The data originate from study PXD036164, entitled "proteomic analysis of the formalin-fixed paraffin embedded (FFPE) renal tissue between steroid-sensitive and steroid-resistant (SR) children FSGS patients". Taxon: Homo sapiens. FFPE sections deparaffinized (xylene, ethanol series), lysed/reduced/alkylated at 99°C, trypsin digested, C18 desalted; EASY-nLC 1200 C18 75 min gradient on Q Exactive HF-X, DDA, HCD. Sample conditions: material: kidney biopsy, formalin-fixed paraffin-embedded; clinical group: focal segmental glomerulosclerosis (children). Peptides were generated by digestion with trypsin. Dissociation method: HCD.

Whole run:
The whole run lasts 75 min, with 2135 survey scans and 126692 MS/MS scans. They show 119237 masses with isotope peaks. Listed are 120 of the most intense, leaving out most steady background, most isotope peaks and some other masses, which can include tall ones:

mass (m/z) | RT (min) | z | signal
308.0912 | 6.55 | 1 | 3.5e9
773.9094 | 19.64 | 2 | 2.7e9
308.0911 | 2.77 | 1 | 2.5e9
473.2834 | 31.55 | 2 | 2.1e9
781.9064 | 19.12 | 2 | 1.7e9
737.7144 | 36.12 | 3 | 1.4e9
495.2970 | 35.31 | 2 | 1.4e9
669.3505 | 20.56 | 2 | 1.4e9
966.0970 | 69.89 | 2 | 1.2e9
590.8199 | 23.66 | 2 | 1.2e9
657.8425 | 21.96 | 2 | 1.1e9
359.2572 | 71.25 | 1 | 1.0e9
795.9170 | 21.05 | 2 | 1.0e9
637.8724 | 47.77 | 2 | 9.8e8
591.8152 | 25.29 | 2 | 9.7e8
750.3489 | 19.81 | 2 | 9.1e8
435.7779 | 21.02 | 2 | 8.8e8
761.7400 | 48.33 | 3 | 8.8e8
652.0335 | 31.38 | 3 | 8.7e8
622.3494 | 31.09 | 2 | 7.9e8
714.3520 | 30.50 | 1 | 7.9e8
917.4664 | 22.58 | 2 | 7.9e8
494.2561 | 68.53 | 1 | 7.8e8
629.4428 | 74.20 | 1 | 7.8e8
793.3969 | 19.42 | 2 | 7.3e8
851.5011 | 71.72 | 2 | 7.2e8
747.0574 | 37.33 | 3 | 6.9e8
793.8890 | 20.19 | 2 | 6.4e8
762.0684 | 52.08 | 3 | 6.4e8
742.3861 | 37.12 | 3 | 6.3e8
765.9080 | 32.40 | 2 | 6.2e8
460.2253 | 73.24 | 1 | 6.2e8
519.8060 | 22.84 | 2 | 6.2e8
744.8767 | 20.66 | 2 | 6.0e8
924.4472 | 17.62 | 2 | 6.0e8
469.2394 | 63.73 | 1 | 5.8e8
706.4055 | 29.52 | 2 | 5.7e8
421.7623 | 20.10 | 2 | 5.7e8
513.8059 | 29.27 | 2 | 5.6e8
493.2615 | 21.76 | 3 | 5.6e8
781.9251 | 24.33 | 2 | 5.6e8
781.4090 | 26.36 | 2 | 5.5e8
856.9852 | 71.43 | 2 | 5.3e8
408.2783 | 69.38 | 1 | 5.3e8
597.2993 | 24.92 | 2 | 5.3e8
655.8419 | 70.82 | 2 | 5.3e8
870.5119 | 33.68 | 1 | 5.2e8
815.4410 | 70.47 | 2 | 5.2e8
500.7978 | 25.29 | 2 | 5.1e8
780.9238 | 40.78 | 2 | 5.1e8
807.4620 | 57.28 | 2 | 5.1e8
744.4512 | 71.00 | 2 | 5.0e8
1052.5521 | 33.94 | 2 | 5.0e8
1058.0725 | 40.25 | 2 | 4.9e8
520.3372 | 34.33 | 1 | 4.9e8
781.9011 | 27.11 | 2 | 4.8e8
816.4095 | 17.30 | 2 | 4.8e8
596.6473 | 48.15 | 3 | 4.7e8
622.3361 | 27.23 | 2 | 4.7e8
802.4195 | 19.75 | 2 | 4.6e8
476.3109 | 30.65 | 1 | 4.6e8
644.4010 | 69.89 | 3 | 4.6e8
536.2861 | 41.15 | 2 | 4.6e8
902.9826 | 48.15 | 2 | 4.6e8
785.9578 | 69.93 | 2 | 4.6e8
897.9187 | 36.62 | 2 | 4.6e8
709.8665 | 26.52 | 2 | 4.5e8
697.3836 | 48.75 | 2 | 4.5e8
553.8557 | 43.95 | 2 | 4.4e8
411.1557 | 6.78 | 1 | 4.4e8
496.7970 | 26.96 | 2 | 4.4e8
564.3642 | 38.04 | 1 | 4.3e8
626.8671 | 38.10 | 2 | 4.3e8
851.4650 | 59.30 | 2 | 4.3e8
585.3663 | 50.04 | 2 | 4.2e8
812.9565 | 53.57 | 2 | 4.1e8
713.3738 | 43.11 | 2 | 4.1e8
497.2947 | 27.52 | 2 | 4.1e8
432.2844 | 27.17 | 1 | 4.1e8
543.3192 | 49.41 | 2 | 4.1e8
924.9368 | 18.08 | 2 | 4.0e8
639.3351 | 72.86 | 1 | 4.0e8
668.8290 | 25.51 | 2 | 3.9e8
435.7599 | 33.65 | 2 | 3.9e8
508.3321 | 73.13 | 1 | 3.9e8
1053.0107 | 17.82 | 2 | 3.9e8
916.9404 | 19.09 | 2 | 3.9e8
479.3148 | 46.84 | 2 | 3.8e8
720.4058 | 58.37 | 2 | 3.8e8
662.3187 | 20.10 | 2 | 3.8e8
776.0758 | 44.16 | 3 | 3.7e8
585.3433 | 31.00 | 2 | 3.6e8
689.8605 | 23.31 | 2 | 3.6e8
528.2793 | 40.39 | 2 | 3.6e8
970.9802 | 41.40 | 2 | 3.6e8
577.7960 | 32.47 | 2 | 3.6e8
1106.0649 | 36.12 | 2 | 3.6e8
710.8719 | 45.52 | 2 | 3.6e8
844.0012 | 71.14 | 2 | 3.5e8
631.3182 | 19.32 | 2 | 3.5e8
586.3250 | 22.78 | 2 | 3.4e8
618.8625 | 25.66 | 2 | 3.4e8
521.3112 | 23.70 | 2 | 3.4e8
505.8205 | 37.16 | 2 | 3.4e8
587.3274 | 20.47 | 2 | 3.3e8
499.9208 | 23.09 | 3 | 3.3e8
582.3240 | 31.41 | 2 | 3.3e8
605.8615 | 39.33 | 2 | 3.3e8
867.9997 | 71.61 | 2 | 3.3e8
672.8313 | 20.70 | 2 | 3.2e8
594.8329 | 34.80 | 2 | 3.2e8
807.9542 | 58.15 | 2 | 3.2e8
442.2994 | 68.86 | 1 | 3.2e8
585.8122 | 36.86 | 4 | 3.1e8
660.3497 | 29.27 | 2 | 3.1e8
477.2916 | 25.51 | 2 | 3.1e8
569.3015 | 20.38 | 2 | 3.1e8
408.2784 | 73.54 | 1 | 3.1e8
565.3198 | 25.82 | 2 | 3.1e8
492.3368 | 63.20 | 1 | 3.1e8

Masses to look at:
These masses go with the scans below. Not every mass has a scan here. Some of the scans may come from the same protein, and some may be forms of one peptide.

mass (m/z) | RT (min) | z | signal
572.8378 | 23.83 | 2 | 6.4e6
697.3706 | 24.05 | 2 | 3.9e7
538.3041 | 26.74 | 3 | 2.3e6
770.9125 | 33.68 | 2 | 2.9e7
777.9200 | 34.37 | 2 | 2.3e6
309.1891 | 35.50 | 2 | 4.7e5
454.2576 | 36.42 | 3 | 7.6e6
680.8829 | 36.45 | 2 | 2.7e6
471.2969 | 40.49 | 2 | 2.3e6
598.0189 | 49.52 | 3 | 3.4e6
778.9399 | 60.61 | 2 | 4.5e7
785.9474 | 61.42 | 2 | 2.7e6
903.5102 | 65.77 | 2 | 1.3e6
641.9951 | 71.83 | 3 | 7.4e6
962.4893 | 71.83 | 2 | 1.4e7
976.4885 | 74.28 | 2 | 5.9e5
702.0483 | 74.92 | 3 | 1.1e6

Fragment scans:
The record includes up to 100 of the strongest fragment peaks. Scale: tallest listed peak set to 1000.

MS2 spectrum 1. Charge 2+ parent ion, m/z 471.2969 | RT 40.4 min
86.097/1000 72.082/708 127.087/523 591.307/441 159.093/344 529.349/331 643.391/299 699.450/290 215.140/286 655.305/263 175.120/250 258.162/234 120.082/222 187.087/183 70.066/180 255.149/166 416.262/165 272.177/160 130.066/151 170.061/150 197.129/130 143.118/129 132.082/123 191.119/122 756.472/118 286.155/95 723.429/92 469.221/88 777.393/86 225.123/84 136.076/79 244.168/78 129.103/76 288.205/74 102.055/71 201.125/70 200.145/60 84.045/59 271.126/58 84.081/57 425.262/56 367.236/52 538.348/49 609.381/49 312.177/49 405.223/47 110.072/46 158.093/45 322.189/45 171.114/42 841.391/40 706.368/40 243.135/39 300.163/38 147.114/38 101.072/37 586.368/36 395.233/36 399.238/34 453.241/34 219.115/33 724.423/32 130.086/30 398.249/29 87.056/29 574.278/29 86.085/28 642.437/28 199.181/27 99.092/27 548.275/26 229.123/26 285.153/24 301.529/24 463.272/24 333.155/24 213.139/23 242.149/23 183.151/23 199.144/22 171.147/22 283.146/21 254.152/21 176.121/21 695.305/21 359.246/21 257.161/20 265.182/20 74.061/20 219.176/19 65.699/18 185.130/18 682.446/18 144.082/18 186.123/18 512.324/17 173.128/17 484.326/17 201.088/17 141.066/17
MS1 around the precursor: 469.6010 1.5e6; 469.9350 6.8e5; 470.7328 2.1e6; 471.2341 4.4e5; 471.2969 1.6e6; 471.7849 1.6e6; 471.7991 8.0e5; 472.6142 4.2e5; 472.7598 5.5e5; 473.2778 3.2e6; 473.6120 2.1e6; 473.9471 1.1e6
Peak identities: 175.120 [y1] | 288.205 [y2] | 416.262 [y3] | 529.349 [y4] | 265.182 [y4 2+] | 642.437 [y5] | 699.450 [y6] | 243.135 [b2] | 300.163 [b3] | 158.093 [y1-NH3] | 399.238 [y3-NH3] | 512.324 [y4-NH3] | 225.123 [b2-H2O] | 395.233 [b4-H2O] | 102.055 [a1] | 215.140 [a2] | 84.045 [immonium E-H2O] | 86.097 [immonium L/I] | 101.072 [immonium Q]
Possible sequences:
#1 ELGLLQLR 0.99

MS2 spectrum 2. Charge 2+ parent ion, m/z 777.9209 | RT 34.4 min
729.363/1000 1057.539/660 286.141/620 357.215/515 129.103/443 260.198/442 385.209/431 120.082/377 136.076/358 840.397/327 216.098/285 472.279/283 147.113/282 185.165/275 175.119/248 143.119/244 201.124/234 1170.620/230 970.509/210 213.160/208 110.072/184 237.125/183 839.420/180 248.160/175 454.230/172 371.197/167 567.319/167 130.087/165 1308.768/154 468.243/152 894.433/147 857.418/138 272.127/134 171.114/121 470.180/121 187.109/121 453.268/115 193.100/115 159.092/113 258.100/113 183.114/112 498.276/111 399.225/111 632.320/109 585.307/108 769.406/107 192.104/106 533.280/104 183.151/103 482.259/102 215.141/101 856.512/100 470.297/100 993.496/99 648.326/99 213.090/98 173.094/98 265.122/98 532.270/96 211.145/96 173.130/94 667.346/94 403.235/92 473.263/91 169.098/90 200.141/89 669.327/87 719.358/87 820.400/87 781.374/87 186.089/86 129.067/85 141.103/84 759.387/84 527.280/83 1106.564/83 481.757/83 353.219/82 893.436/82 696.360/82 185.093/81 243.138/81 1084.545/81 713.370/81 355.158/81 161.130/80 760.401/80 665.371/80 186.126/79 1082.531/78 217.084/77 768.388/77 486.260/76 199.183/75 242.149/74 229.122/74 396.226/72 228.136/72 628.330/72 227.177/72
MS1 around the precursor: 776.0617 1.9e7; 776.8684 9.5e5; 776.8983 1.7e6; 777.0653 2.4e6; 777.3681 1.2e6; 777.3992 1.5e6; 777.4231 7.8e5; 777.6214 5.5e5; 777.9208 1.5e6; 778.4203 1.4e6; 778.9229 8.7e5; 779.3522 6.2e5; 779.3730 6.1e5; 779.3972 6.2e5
Peak identities: -
Possible sequences: not identified

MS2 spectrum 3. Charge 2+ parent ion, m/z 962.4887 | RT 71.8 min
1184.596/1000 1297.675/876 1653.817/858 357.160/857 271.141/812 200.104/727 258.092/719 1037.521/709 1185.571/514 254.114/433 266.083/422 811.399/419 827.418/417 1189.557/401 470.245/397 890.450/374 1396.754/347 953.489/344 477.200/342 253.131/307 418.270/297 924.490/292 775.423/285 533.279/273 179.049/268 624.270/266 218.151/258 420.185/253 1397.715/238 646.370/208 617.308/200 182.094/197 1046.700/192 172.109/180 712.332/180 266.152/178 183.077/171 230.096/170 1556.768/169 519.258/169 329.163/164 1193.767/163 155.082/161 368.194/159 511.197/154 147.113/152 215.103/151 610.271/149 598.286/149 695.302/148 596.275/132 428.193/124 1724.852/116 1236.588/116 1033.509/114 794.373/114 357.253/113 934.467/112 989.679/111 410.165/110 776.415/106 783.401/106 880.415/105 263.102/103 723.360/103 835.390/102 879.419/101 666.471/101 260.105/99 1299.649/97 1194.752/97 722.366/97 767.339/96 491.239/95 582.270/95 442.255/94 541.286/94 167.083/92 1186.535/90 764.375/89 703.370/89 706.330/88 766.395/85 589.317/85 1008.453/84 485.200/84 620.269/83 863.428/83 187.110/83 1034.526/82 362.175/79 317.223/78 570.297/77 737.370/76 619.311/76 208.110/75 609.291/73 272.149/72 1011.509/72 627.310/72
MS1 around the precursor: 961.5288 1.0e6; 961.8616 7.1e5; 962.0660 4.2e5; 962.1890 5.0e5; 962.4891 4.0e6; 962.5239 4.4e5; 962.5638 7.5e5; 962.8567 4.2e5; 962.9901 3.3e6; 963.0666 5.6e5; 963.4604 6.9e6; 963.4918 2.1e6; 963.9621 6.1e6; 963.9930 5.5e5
Peak identities: 147.113 [y1] | 218.151 [y2] | 418.270 [y4] | 775.423 [y7] | 890.450 [y8] | 1037.521 [y9] | 519.258 [y9 2+] | 1184.596 [y10] | 1297.675 [y11] | 1396.754 [y12] | 1556.768 [y13] | 1653.817 [y14] | 827.418 [y14 2+] | 1724.852 [y15] | 200.104 [b2] | 271.141 [b3] | 368.194 [b4] | 1034.526 [b9] | 182.094 [b2-H2O] | 183.077 [b2-NH3] | 253.131 [b3-H2O] | 254.114 [b3-NH3] | 511.197 [b5-NH3] | 609.291 [b6-H2O] | 610.271 [b6-NH3] | 722.366 [b7-H2O] | 723.360 [b7-NH3] | 172.109 [a2] | 953.489 [prec-H2O 2+] | 230.096 [int. PC[+57.0215]-CO] | 258.092 [int. PC[+57.0215]] | 263.102 [int. FD] | 357.160 [int. PC[+57.0215]V] | 470.245 [int. PC[+57.0215]VL]
Possible sequences:
#1 QAAPC[+57.0215]VLFFDELDSIAK 0.99

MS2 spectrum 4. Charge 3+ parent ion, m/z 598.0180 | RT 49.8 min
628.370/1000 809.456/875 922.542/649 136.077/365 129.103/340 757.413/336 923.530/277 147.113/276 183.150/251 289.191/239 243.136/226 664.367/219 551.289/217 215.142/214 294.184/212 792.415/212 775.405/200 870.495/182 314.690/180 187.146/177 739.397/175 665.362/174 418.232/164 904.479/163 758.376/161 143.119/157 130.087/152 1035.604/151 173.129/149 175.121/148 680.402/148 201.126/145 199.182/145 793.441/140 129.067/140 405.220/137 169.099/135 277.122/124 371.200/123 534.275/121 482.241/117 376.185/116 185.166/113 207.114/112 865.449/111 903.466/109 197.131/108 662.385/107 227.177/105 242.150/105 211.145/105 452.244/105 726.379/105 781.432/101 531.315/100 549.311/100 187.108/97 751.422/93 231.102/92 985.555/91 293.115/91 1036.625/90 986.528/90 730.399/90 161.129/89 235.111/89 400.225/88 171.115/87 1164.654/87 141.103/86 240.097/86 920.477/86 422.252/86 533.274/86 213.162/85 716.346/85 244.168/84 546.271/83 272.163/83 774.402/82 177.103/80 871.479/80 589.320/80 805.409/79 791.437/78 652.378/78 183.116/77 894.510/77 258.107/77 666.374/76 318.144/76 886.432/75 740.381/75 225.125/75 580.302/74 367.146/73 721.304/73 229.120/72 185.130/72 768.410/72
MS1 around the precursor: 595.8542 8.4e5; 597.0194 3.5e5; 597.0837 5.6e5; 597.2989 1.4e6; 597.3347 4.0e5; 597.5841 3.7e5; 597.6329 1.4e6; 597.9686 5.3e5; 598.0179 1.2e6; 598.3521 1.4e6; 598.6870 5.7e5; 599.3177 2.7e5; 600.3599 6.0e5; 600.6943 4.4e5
Peak identities: 161.129 [y1] | 289.191 [y2] | 418.232 [y3] | 531.315 [y4] | 628.370 [y5] | 314.690 [y5 2+] | 757.413 [y6] | 870.495 [y7] | 243.136 [b2] | 680.402 [b6] | 809.456 [b7] | 922.542 [b8] | 1164.654 [b10] | 143.119 [y1-H2O] | 272.163 [y2-NH3] | 400.225 [y3-H2O] | 739.397 [y6-H2O] | 740.381 [y6-NH3] | 225.125 [b2-H2O] | 549.311 [b5-H2O] | 791.437 [b7-H2O] | 215.142 [a2]
Possible sequences:
#1 EIRPALELLEPIEQK[+14.0157] 0.15
#2 EIRPALELLEPIE[+14.0157]QK 0.10
These differ only in where the modification sits.

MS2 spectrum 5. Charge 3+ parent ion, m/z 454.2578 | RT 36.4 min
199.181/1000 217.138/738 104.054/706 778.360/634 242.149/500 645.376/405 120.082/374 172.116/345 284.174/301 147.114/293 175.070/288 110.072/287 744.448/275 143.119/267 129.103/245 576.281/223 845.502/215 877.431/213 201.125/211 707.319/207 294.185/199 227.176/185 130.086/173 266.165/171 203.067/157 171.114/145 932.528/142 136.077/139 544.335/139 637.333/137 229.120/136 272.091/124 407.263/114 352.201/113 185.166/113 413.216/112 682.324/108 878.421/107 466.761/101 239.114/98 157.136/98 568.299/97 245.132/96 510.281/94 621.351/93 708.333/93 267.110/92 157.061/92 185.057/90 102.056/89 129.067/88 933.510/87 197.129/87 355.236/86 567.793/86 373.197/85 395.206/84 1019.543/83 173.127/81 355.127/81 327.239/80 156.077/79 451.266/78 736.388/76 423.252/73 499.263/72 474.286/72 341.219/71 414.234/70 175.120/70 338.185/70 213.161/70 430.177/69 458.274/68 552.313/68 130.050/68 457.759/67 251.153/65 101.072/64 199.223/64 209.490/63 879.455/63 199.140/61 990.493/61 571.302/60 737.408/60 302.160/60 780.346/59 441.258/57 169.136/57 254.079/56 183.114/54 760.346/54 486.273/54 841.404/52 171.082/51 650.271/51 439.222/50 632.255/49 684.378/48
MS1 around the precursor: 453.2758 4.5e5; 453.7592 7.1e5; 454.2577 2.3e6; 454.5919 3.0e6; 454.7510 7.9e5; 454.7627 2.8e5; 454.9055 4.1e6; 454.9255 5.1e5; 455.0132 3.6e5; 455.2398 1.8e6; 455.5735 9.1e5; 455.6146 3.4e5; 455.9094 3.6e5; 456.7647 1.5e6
Peak identities: 147.114 [y1] | 294.185 [y2] | 407.263 [y3] | 544.335 [y4] | 645.376 [y5] | 744.448 [y6] | 845.502 [y7] | 423.252 [y7 2+] | 932.528 [y8] | 466.761 [y8 2+] | 1019.543 [y9] | 510.281 [y9 2+] | 567.793 [y10 2+] | 227.176 [b2] | 129.103 [y1-H2O] | 130.086 [y1-NH3] | 457.759 [y8-H2O 2+] | 199.181 [a2] | 338.185 [int. VTH] | 352.201 [int. THL] | 451.266 [int. VTHL] | 110.072 [immonium H] | 120.082 [immonium F] | 568.299 [y10 2+ 13C]
Possible sequences:
#1 LLDSSTVTHLFK 0.99

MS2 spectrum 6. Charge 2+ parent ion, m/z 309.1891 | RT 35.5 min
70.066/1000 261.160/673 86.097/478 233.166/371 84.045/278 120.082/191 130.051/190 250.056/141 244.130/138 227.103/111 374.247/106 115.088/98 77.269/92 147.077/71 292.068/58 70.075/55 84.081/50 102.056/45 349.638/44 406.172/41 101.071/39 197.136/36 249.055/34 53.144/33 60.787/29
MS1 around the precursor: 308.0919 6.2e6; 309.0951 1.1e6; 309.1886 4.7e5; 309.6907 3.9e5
Peak identities: -
Possible sequences: no confident match

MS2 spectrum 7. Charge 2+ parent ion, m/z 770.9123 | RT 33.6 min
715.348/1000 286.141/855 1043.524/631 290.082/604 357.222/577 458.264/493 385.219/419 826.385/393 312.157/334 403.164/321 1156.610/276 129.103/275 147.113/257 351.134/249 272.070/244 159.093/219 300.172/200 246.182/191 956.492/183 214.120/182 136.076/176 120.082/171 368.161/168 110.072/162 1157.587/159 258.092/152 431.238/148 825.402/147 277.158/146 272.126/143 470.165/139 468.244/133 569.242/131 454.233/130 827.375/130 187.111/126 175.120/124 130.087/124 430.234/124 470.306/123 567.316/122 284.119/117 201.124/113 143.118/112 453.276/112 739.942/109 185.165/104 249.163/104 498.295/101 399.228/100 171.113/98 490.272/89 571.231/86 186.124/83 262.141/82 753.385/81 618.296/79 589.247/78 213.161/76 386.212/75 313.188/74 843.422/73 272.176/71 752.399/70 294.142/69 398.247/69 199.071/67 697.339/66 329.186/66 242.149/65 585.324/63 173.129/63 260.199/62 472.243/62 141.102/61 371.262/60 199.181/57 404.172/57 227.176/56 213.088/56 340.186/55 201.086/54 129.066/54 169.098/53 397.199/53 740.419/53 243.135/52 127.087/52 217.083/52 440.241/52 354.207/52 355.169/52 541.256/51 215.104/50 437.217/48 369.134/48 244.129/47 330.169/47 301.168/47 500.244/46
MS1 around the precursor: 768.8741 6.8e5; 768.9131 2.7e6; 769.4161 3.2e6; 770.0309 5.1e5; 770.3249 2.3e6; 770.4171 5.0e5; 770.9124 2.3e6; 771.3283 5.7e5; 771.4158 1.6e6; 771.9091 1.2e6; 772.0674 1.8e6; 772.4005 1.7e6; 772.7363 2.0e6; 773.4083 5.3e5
Peak identities: 147.113 [y1] | 246.182 [y2] | 458.264 [y4] | 618.296 [y5] | 715.348 [y6] | 956.492 [y8] | 1043.524 [y9] | 1156.610 [y10] | 171.113 [b2] | 286.141 [b3] | 498.295 [b5] | 585.324 [b6] | 129.103 [y1-H2O] | 130.087 [y1-NH3] | 697.339 [y6-H2O] | 825.402 [y7-H2O] | 826.385 [y7-NH3] | 567.316 [b6-H2O] | 143.118 [a2] | 272.126 [int. GDV] | 312.157 [int. PDV] | 329.186 [int. SIQ] | 569.242 [int. PC[+57.0215]PDV]
Possible sequences:
#1 LGDVISIQPC[+57.0215]PDVK 0.99

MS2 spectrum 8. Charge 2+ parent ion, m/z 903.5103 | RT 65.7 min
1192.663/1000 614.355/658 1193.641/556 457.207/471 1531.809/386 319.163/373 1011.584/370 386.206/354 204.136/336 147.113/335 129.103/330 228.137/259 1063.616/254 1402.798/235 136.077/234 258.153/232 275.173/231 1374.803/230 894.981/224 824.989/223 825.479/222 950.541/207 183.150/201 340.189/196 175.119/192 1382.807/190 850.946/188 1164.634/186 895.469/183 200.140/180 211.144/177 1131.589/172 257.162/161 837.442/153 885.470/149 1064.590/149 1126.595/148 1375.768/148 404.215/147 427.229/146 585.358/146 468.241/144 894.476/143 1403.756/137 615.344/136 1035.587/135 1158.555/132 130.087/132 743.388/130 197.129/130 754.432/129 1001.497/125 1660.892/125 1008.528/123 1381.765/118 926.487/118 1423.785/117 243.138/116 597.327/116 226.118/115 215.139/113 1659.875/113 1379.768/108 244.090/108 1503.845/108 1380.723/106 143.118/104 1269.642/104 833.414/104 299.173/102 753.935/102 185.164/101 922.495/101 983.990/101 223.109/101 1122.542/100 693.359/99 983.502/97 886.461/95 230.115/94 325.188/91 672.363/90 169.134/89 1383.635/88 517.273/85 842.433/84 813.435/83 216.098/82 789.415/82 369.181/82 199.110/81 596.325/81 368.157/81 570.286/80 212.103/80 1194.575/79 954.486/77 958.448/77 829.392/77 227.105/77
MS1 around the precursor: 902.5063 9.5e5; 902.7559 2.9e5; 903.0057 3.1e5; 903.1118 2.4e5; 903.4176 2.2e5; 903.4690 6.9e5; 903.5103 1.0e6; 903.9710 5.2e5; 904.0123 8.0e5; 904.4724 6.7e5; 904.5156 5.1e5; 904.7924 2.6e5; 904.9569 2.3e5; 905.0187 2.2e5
Peak identities: 147.113 [y1] | 275.173 [y2] | 404.215 [y3] | 614.355 [y5] | 743.388 [y6] | 1379.768 [y12] | 824.989 [y14 2+] | 427.229 [b3] | 837.442 [b7] | 950.541 [b8] | 1063.616 [b9] | 1192.663 [b10] | 1402.798 [b12] | 1531.809 [b13] | 1659.875 [b14] | 129.103 [y1-H2O] | 130.087 [y1-NH3] | 257.162 [y2-H2O] | 386.206 [y3-H2O] | 597.327 [y5-NH3] | 243.138 [a2] | 1374.803 [a12] | 1503.845 [a13] | 894.981 [prec-NH3 2+] | 340.189 [int. LEP] | 1660.892 [b14 13C]
Possible sequences:
#1 [+27.9949]-EIRPALELLEPIEQK 0.70

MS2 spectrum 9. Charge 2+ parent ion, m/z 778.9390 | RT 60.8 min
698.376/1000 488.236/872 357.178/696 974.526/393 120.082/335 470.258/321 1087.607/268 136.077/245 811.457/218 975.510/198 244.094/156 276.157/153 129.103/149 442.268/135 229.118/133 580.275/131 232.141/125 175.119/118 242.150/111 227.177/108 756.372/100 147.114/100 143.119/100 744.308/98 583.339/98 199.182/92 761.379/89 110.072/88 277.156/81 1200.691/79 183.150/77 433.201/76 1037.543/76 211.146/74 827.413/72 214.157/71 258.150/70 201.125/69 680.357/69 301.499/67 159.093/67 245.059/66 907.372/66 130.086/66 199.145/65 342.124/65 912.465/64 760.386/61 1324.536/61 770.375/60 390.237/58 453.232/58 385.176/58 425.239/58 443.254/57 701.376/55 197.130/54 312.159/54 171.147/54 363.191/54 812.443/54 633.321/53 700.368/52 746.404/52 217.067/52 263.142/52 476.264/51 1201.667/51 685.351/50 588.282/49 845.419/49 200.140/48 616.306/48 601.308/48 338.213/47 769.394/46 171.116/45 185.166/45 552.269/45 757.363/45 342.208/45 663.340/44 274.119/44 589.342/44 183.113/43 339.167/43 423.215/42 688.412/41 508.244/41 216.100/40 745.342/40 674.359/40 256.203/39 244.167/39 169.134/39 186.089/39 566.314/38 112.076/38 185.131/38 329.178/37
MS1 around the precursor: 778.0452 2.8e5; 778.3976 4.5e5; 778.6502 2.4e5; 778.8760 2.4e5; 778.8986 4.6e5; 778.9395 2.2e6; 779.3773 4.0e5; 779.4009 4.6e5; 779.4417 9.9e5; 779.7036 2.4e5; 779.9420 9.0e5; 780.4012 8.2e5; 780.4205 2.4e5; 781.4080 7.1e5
Peak identities: 147.114 [y1] | 276.157 [y2] | 488.236 [y4] | 601.308 [y5] | 698.376 [y6] | 811.457 [y7] | 974.526 [y8] | 1087.607 [y9] | 1200.691 [y10] | 229.118 [b2] | 357.178 [b3] | 470.258 [b4] | 583.339 [b5] | 746.404 [b6] | 129.103 [y1-H2O] | 130.086 [y1-NH3] | 680.357 [y6-H2O] | 339.167 [b3-H2O] | 453.232 [b4-NH3] | 566.314 [b5-NH3] | 201.125 [a2] | 329.178 [a3] | 442.268 [a4] | 183.150 [int. IP-CO] | 199.182 [int. LI-CO] | 211.146 [int. IP] | 214.157 [int. QL-CO] | 216.100 [int. DQ-CO] | 227.177 [int. LI] | 242.150 [int. QL] | 244.094 [int. DQ] | 277.156 [int. IY] | 390.237 [int. LIY] | 552.269 [int. PLPDE] | 136.077 [immonium Y]
Possible sequences:
#1 LDQLIYIPLPDEK 0.99

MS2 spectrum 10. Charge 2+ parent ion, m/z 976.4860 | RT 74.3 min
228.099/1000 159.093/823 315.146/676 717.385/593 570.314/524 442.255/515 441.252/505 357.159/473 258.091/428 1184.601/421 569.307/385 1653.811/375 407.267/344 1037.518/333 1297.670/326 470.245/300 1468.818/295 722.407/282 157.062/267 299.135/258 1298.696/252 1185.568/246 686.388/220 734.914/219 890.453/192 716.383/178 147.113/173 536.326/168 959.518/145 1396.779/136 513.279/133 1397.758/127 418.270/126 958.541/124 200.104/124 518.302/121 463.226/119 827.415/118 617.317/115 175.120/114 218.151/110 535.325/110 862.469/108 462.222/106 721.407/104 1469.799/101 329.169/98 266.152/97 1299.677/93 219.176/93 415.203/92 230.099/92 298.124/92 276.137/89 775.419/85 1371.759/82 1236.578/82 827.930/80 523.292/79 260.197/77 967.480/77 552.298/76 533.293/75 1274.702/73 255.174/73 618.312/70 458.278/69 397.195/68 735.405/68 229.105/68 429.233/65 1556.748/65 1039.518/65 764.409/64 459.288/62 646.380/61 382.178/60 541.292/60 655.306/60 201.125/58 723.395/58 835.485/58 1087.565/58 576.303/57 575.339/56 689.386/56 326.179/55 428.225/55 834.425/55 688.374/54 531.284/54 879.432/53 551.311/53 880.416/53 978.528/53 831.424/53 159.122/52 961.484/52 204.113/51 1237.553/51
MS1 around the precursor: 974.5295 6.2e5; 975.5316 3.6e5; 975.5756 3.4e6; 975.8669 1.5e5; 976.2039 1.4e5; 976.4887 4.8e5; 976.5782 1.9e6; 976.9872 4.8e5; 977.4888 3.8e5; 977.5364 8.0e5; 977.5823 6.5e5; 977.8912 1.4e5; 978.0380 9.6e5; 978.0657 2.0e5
Against scan 3, the neutral mass is about 27.99 Da heavier. Recurring here: scan 3's y7, y8, y9, y10, y11, y13, y14 and y14 2+. Shifted by that mass: that scan's b2 to 228.099, b3 to 299.135.
Peak identities: 147.113 [y1] | 218.151 [y2] | 418.270 [y4] | 533.293 [y5] | 646.380 [y6] | 775.419 [y7] | 890.453 [y8] | 1037.518 [y9] | 1184.601 [y10] | 1297.670 [y11] | 1556.748 [y13] | 1653.811 [y14] | 827.415 [y14 2+] | 157.062 [b1] | 228.099 [b2] | 299.135 [b3] | 201.125 [y2-NH3] | 200.104 [a2] | 967.480 [prec-H2O 2+] | 357.159 [int. PC[+57.0215]V] | 429.233 [int. LDSI] | 470.245 [int. PC[+57.0215]VL] | 617.317 [int. PC[+57.0215]VLF]
Possible sequences:
#1 [+27.9949]-QAAPC[+57.0215]VLFFDELDSIAK 0.90

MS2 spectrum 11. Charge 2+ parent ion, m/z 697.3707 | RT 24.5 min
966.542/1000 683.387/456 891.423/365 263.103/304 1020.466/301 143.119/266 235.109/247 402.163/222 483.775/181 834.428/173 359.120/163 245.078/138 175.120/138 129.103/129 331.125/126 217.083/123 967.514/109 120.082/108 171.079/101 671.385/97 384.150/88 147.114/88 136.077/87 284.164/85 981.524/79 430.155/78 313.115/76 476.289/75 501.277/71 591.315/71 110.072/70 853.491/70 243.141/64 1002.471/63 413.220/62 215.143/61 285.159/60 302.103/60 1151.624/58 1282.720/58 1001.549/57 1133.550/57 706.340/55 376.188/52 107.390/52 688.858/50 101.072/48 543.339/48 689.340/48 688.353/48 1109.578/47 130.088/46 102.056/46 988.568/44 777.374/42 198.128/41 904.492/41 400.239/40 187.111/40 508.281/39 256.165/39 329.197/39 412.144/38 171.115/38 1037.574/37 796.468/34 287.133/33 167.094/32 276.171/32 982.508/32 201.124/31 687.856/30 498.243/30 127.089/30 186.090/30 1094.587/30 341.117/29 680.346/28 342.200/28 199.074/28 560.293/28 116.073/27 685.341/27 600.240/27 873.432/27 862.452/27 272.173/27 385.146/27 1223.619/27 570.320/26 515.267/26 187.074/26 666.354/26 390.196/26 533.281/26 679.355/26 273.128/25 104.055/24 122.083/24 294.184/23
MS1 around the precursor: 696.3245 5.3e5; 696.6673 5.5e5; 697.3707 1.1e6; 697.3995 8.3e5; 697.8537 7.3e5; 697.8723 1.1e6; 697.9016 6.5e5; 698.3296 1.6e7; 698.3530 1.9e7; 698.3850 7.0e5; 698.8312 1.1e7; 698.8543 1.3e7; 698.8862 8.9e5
Peak identities: 175.120 [y1] | 543.339 [y5] | 671.385 [y7] | 981.524 [y9] | 1109.578 [y10] | 1223.619 [y11] | 171.115 [b1] | 285.159 [b2] | 413.220 [b3] | 560.293 [b4] | 706.340 [b5-NH3] | 143.119 [a1] | 688.353 [prec-H2O 2+] | 688.858 [prec-NH3 2+] | 101.072 [immonium Q] | 120.082 [immonium F] | 136.077 [immonium Y]
Possible sequences:
#1 [+57.0215]-INQFYGAPTAVR 0.40

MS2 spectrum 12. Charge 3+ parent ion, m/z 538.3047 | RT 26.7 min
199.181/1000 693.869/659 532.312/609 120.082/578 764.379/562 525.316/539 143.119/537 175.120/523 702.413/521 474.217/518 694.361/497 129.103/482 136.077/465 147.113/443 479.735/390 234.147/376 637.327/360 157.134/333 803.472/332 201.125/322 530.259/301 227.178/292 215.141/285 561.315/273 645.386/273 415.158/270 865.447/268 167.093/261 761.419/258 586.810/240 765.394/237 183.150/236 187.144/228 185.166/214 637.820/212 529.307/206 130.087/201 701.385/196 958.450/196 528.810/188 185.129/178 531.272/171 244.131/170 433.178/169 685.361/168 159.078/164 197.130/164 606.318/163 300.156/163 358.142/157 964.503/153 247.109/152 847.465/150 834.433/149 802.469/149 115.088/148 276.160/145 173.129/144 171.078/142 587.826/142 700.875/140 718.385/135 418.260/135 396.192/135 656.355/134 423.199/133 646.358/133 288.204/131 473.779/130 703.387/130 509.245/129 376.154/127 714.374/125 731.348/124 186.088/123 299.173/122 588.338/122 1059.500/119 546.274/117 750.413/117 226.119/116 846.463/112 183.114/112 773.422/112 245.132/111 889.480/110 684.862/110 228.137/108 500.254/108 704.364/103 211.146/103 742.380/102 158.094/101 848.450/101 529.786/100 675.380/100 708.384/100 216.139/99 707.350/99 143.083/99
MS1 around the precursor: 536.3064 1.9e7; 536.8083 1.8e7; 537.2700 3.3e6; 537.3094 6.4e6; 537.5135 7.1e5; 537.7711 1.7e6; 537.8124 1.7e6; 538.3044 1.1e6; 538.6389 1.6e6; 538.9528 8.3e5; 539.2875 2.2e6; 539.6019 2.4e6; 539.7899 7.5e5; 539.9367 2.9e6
Peak identities: 175.120 [y1] | 606.318 [y5] | 707.350 [y6] | 764.379 [y7] | 958.450 [y8] | 479.735 [y8 2+] | 1059.500 [y9] | 530.259 [y9 2+] | 586.810 [y10 2+] | 637.327 [y11 2+] | 693.869 [y12 2+] | 750.413 [y13 2+] | 227.178 [b2] | 158.094 [y1-NH3] | 684.862 [y12-H2O 2+] | 685.361 [y12-NH3 2+] | 199.181 [a2]
Possible sequences:
#1 LILTLTH[+57.0215]GTAVC[+57.0215]TR 0.75

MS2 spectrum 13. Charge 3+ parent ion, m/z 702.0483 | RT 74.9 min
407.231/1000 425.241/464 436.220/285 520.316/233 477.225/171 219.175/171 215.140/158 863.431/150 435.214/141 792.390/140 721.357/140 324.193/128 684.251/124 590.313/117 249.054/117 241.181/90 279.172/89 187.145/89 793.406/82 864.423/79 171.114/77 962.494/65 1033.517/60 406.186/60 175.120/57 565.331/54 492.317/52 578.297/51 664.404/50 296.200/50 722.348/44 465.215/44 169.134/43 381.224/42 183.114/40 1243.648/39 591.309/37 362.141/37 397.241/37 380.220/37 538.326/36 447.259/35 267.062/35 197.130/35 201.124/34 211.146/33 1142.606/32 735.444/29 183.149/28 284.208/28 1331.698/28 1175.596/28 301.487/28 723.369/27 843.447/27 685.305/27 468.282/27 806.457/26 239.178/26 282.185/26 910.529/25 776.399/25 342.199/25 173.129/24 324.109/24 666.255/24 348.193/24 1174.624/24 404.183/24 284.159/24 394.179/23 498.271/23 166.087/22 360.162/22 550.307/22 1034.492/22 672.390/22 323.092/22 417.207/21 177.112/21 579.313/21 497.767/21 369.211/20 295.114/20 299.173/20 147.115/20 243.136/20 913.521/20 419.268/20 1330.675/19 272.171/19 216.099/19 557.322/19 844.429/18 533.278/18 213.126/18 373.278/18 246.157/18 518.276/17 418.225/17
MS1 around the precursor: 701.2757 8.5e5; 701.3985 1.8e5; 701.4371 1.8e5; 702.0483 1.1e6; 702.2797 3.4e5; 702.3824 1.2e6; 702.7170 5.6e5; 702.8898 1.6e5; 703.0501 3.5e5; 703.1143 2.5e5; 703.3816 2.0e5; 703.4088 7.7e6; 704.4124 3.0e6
Peak identities: 175.120 [y1] | 246.157 [y2] | 406.186 [y3] | 477.225 [y4] | 590.313 [y5] | 721.357 [y6] | 792.390 [y7] | 863.431 [y8] | 962.494 [y9] | 1033.517 [y10] | 1243.648 [y12] | 1330.675 [y13] | 171.114 [b2] | 447.259 [b4] | 578.297 [b5] | 1142.606 [b11] | 843.447 [b8-H2O] | 419.268 [a4] | 550.307 [a5]
Possible sequences:
#1 VAIYMPVSPLAVAAMLAC[+57.0215]AR 0.99

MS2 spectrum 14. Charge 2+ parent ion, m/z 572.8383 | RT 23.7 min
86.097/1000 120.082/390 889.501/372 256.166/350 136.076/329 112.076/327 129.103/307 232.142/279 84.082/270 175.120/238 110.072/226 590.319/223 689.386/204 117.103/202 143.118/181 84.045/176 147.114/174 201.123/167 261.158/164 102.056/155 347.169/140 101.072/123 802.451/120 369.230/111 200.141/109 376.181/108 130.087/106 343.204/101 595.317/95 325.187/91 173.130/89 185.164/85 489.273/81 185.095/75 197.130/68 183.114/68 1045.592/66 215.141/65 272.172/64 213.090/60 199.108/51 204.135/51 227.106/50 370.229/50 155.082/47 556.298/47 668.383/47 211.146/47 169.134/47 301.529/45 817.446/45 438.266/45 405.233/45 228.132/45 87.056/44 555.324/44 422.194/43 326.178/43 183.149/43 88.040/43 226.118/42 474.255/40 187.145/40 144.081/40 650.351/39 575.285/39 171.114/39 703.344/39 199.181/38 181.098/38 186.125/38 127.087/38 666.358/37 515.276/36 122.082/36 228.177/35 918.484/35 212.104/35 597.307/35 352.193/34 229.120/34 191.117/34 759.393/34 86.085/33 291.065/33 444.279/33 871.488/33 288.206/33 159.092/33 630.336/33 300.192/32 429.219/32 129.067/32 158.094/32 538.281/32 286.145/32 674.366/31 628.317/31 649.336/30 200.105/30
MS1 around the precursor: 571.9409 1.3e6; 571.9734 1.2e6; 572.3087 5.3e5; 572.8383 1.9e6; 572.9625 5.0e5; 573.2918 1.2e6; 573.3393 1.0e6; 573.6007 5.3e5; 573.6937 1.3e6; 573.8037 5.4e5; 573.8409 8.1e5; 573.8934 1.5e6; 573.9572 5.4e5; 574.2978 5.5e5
Peak identities: 147.114 [y1] | 204.135 [y2] | 261.158 [y3] | 376.181 [y4] | 489.273 [y5] | 590.319 [y6] | 689.386 [y7] | 889.501 [y9] | 1045.592 [y10] | 256.166 [b2] | 343.204 [b3] | 129.103 [y1-H2O] | 130.087 [y1-NH3] | 186.125 [y2-H2O] | 871.488 [y9-H2O] | 325.187 [b3-H2O] | 326.178 [b3-NH3] | 438.266 [b4-H2O] | 300.192 [int. SIV] | 84.082 [immonium K-NH3] | 86.097 [immonium L/I] | 88.040 [immonium D]
Possible sequences:
#1 VK[+27.9949]SIVTLDGGK 0.90

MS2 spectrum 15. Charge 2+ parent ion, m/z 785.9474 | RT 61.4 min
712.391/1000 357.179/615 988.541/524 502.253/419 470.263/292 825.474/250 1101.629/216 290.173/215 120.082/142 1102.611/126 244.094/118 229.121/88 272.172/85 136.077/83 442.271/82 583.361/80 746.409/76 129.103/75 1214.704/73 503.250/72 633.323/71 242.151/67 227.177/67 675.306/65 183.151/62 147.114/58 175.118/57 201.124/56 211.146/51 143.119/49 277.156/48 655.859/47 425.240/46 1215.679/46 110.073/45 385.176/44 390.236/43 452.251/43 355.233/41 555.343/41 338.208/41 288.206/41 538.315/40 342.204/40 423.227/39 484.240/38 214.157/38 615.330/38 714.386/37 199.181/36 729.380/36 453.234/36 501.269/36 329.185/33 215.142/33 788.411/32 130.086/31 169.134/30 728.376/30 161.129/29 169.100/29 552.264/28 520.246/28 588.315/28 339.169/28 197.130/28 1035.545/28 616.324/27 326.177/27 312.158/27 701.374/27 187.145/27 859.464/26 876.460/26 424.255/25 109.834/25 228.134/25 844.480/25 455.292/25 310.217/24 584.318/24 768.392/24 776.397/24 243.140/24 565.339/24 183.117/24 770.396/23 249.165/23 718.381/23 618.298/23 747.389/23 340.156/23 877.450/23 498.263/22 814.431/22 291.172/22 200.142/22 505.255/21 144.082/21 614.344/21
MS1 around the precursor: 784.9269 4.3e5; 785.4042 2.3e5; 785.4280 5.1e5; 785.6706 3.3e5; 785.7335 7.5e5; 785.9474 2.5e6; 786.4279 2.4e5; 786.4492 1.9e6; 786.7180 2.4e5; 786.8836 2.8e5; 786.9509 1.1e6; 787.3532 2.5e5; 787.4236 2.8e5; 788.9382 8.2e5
Compared with scan 9, the neutral mass is about 14.02 Da heavier. Recurring here: scan 9's b2, b3, b4, b6 and y1. Shifted by that mass: that scan's y2 to 290.173, y4 to 502.253, y5 to 615.330, y6 to 712.391, y7 to 825.474.
Peak identities: 147.114 [y1] | 290.173 [y2] | 502.253 [y4] | 615.330 [y5] | 712.391 [y6] | 825.474 [y7] | 988.541 [y8] | 1101.629 [y9] | 1214.704 [y10] | 229.121 [b2] | 357.179 [b3] | 470.263 [b4] | 746.409 [b6] | 129.103 [y1-H2O] | 130.086 [y1-NH3] | 484.240 [y4-H2O] | 339.169 [b3-H2O] | 340.156 [b3-NH3] | 452.251 [b4-H2O] | 453.234 [b4-NH3] | 565.339 [b5-H2O] | 729.380 [b6-NH3] | 201.124 [a2] | 329.185 [a3] | 442.271 [a4] | 183.151 [int. IP-CO] | 199.181 [int. LI-CO] | 211.146 [int. IP] | 214.157 [int. QL-CO] | 227.177 [int. LI] | 242.151 [int. QL] | 244.094 [int. DQ] | 277.156 [int. IY] | 355.233 [int. QLI] | 423.227 [int. PLPD] | 136.077 [immonium Y]
Possible sequences:
#1 LDQLIYIPLPDE[+14.0157]K 0.85

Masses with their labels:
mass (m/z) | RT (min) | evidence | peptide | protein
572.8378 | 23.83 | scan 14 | VK[+27.9949]SIVTLDGGK | FABP3
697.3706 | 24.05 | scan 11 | [+57.0215]-INQFYGAPTAVR (only a guess) | ACSS1, if the peptide is right
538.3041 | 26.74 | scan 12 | LILTLTH[+57.0215]GTAVC[+57.0215]TR (uncertain) | FABP3, if the peptide is right
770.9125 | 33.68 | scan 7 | LGDVISIQPC[+57.0215]PDVK | VCP
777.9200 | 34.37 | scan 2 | unlabelled | -
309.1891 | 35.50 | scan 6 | unlabelled | -
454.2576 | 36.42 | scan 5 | LLDSSTVTHLFK | PSMA6
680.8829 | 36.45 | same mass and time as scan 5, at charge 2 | LLDSSTVTHLFK | PSMA6
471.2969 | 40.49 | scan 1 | ELGLLQLR | TTC39B
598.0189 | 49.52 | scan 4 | EIRPALELLEPIEQK[+14.0157] (only a guess) | GDI2, if the peptide is right
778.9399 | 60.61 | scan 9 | LDQLIYIPLPDEK | VCP
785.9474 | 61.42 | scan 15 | LDQLIYIPLPDE[+14.0157]K | VCP
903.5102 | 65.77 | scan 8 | [+27.9949]-EIRPALELLEPIEQK (uncertain) | GDI2, if the peptide is right
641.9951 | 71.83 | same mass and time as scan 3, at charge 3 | QAAPC[+57.0215]VLFFDELDSIAK | VCP
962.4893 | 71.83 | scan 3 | QAAPC[+57.0215]VLFFDELDSIAK | VCP
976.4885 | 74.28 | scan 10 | [+27.9949]-QAAPC[+57.0215]VLFFDELDSIAK | VCP
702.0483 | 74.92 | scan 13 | VAIYMPVSPLAVAAMLAC[+57.0215]AR | ACSS1

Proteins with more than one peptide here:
- Scans 3, 7, 9, 10 and 15: 3 peptides of Transitional endoplasmic reticulum ATPase (VCP, P55072). These scans cover residues 96-109, 568-584 and 639-651 of its 806 residues.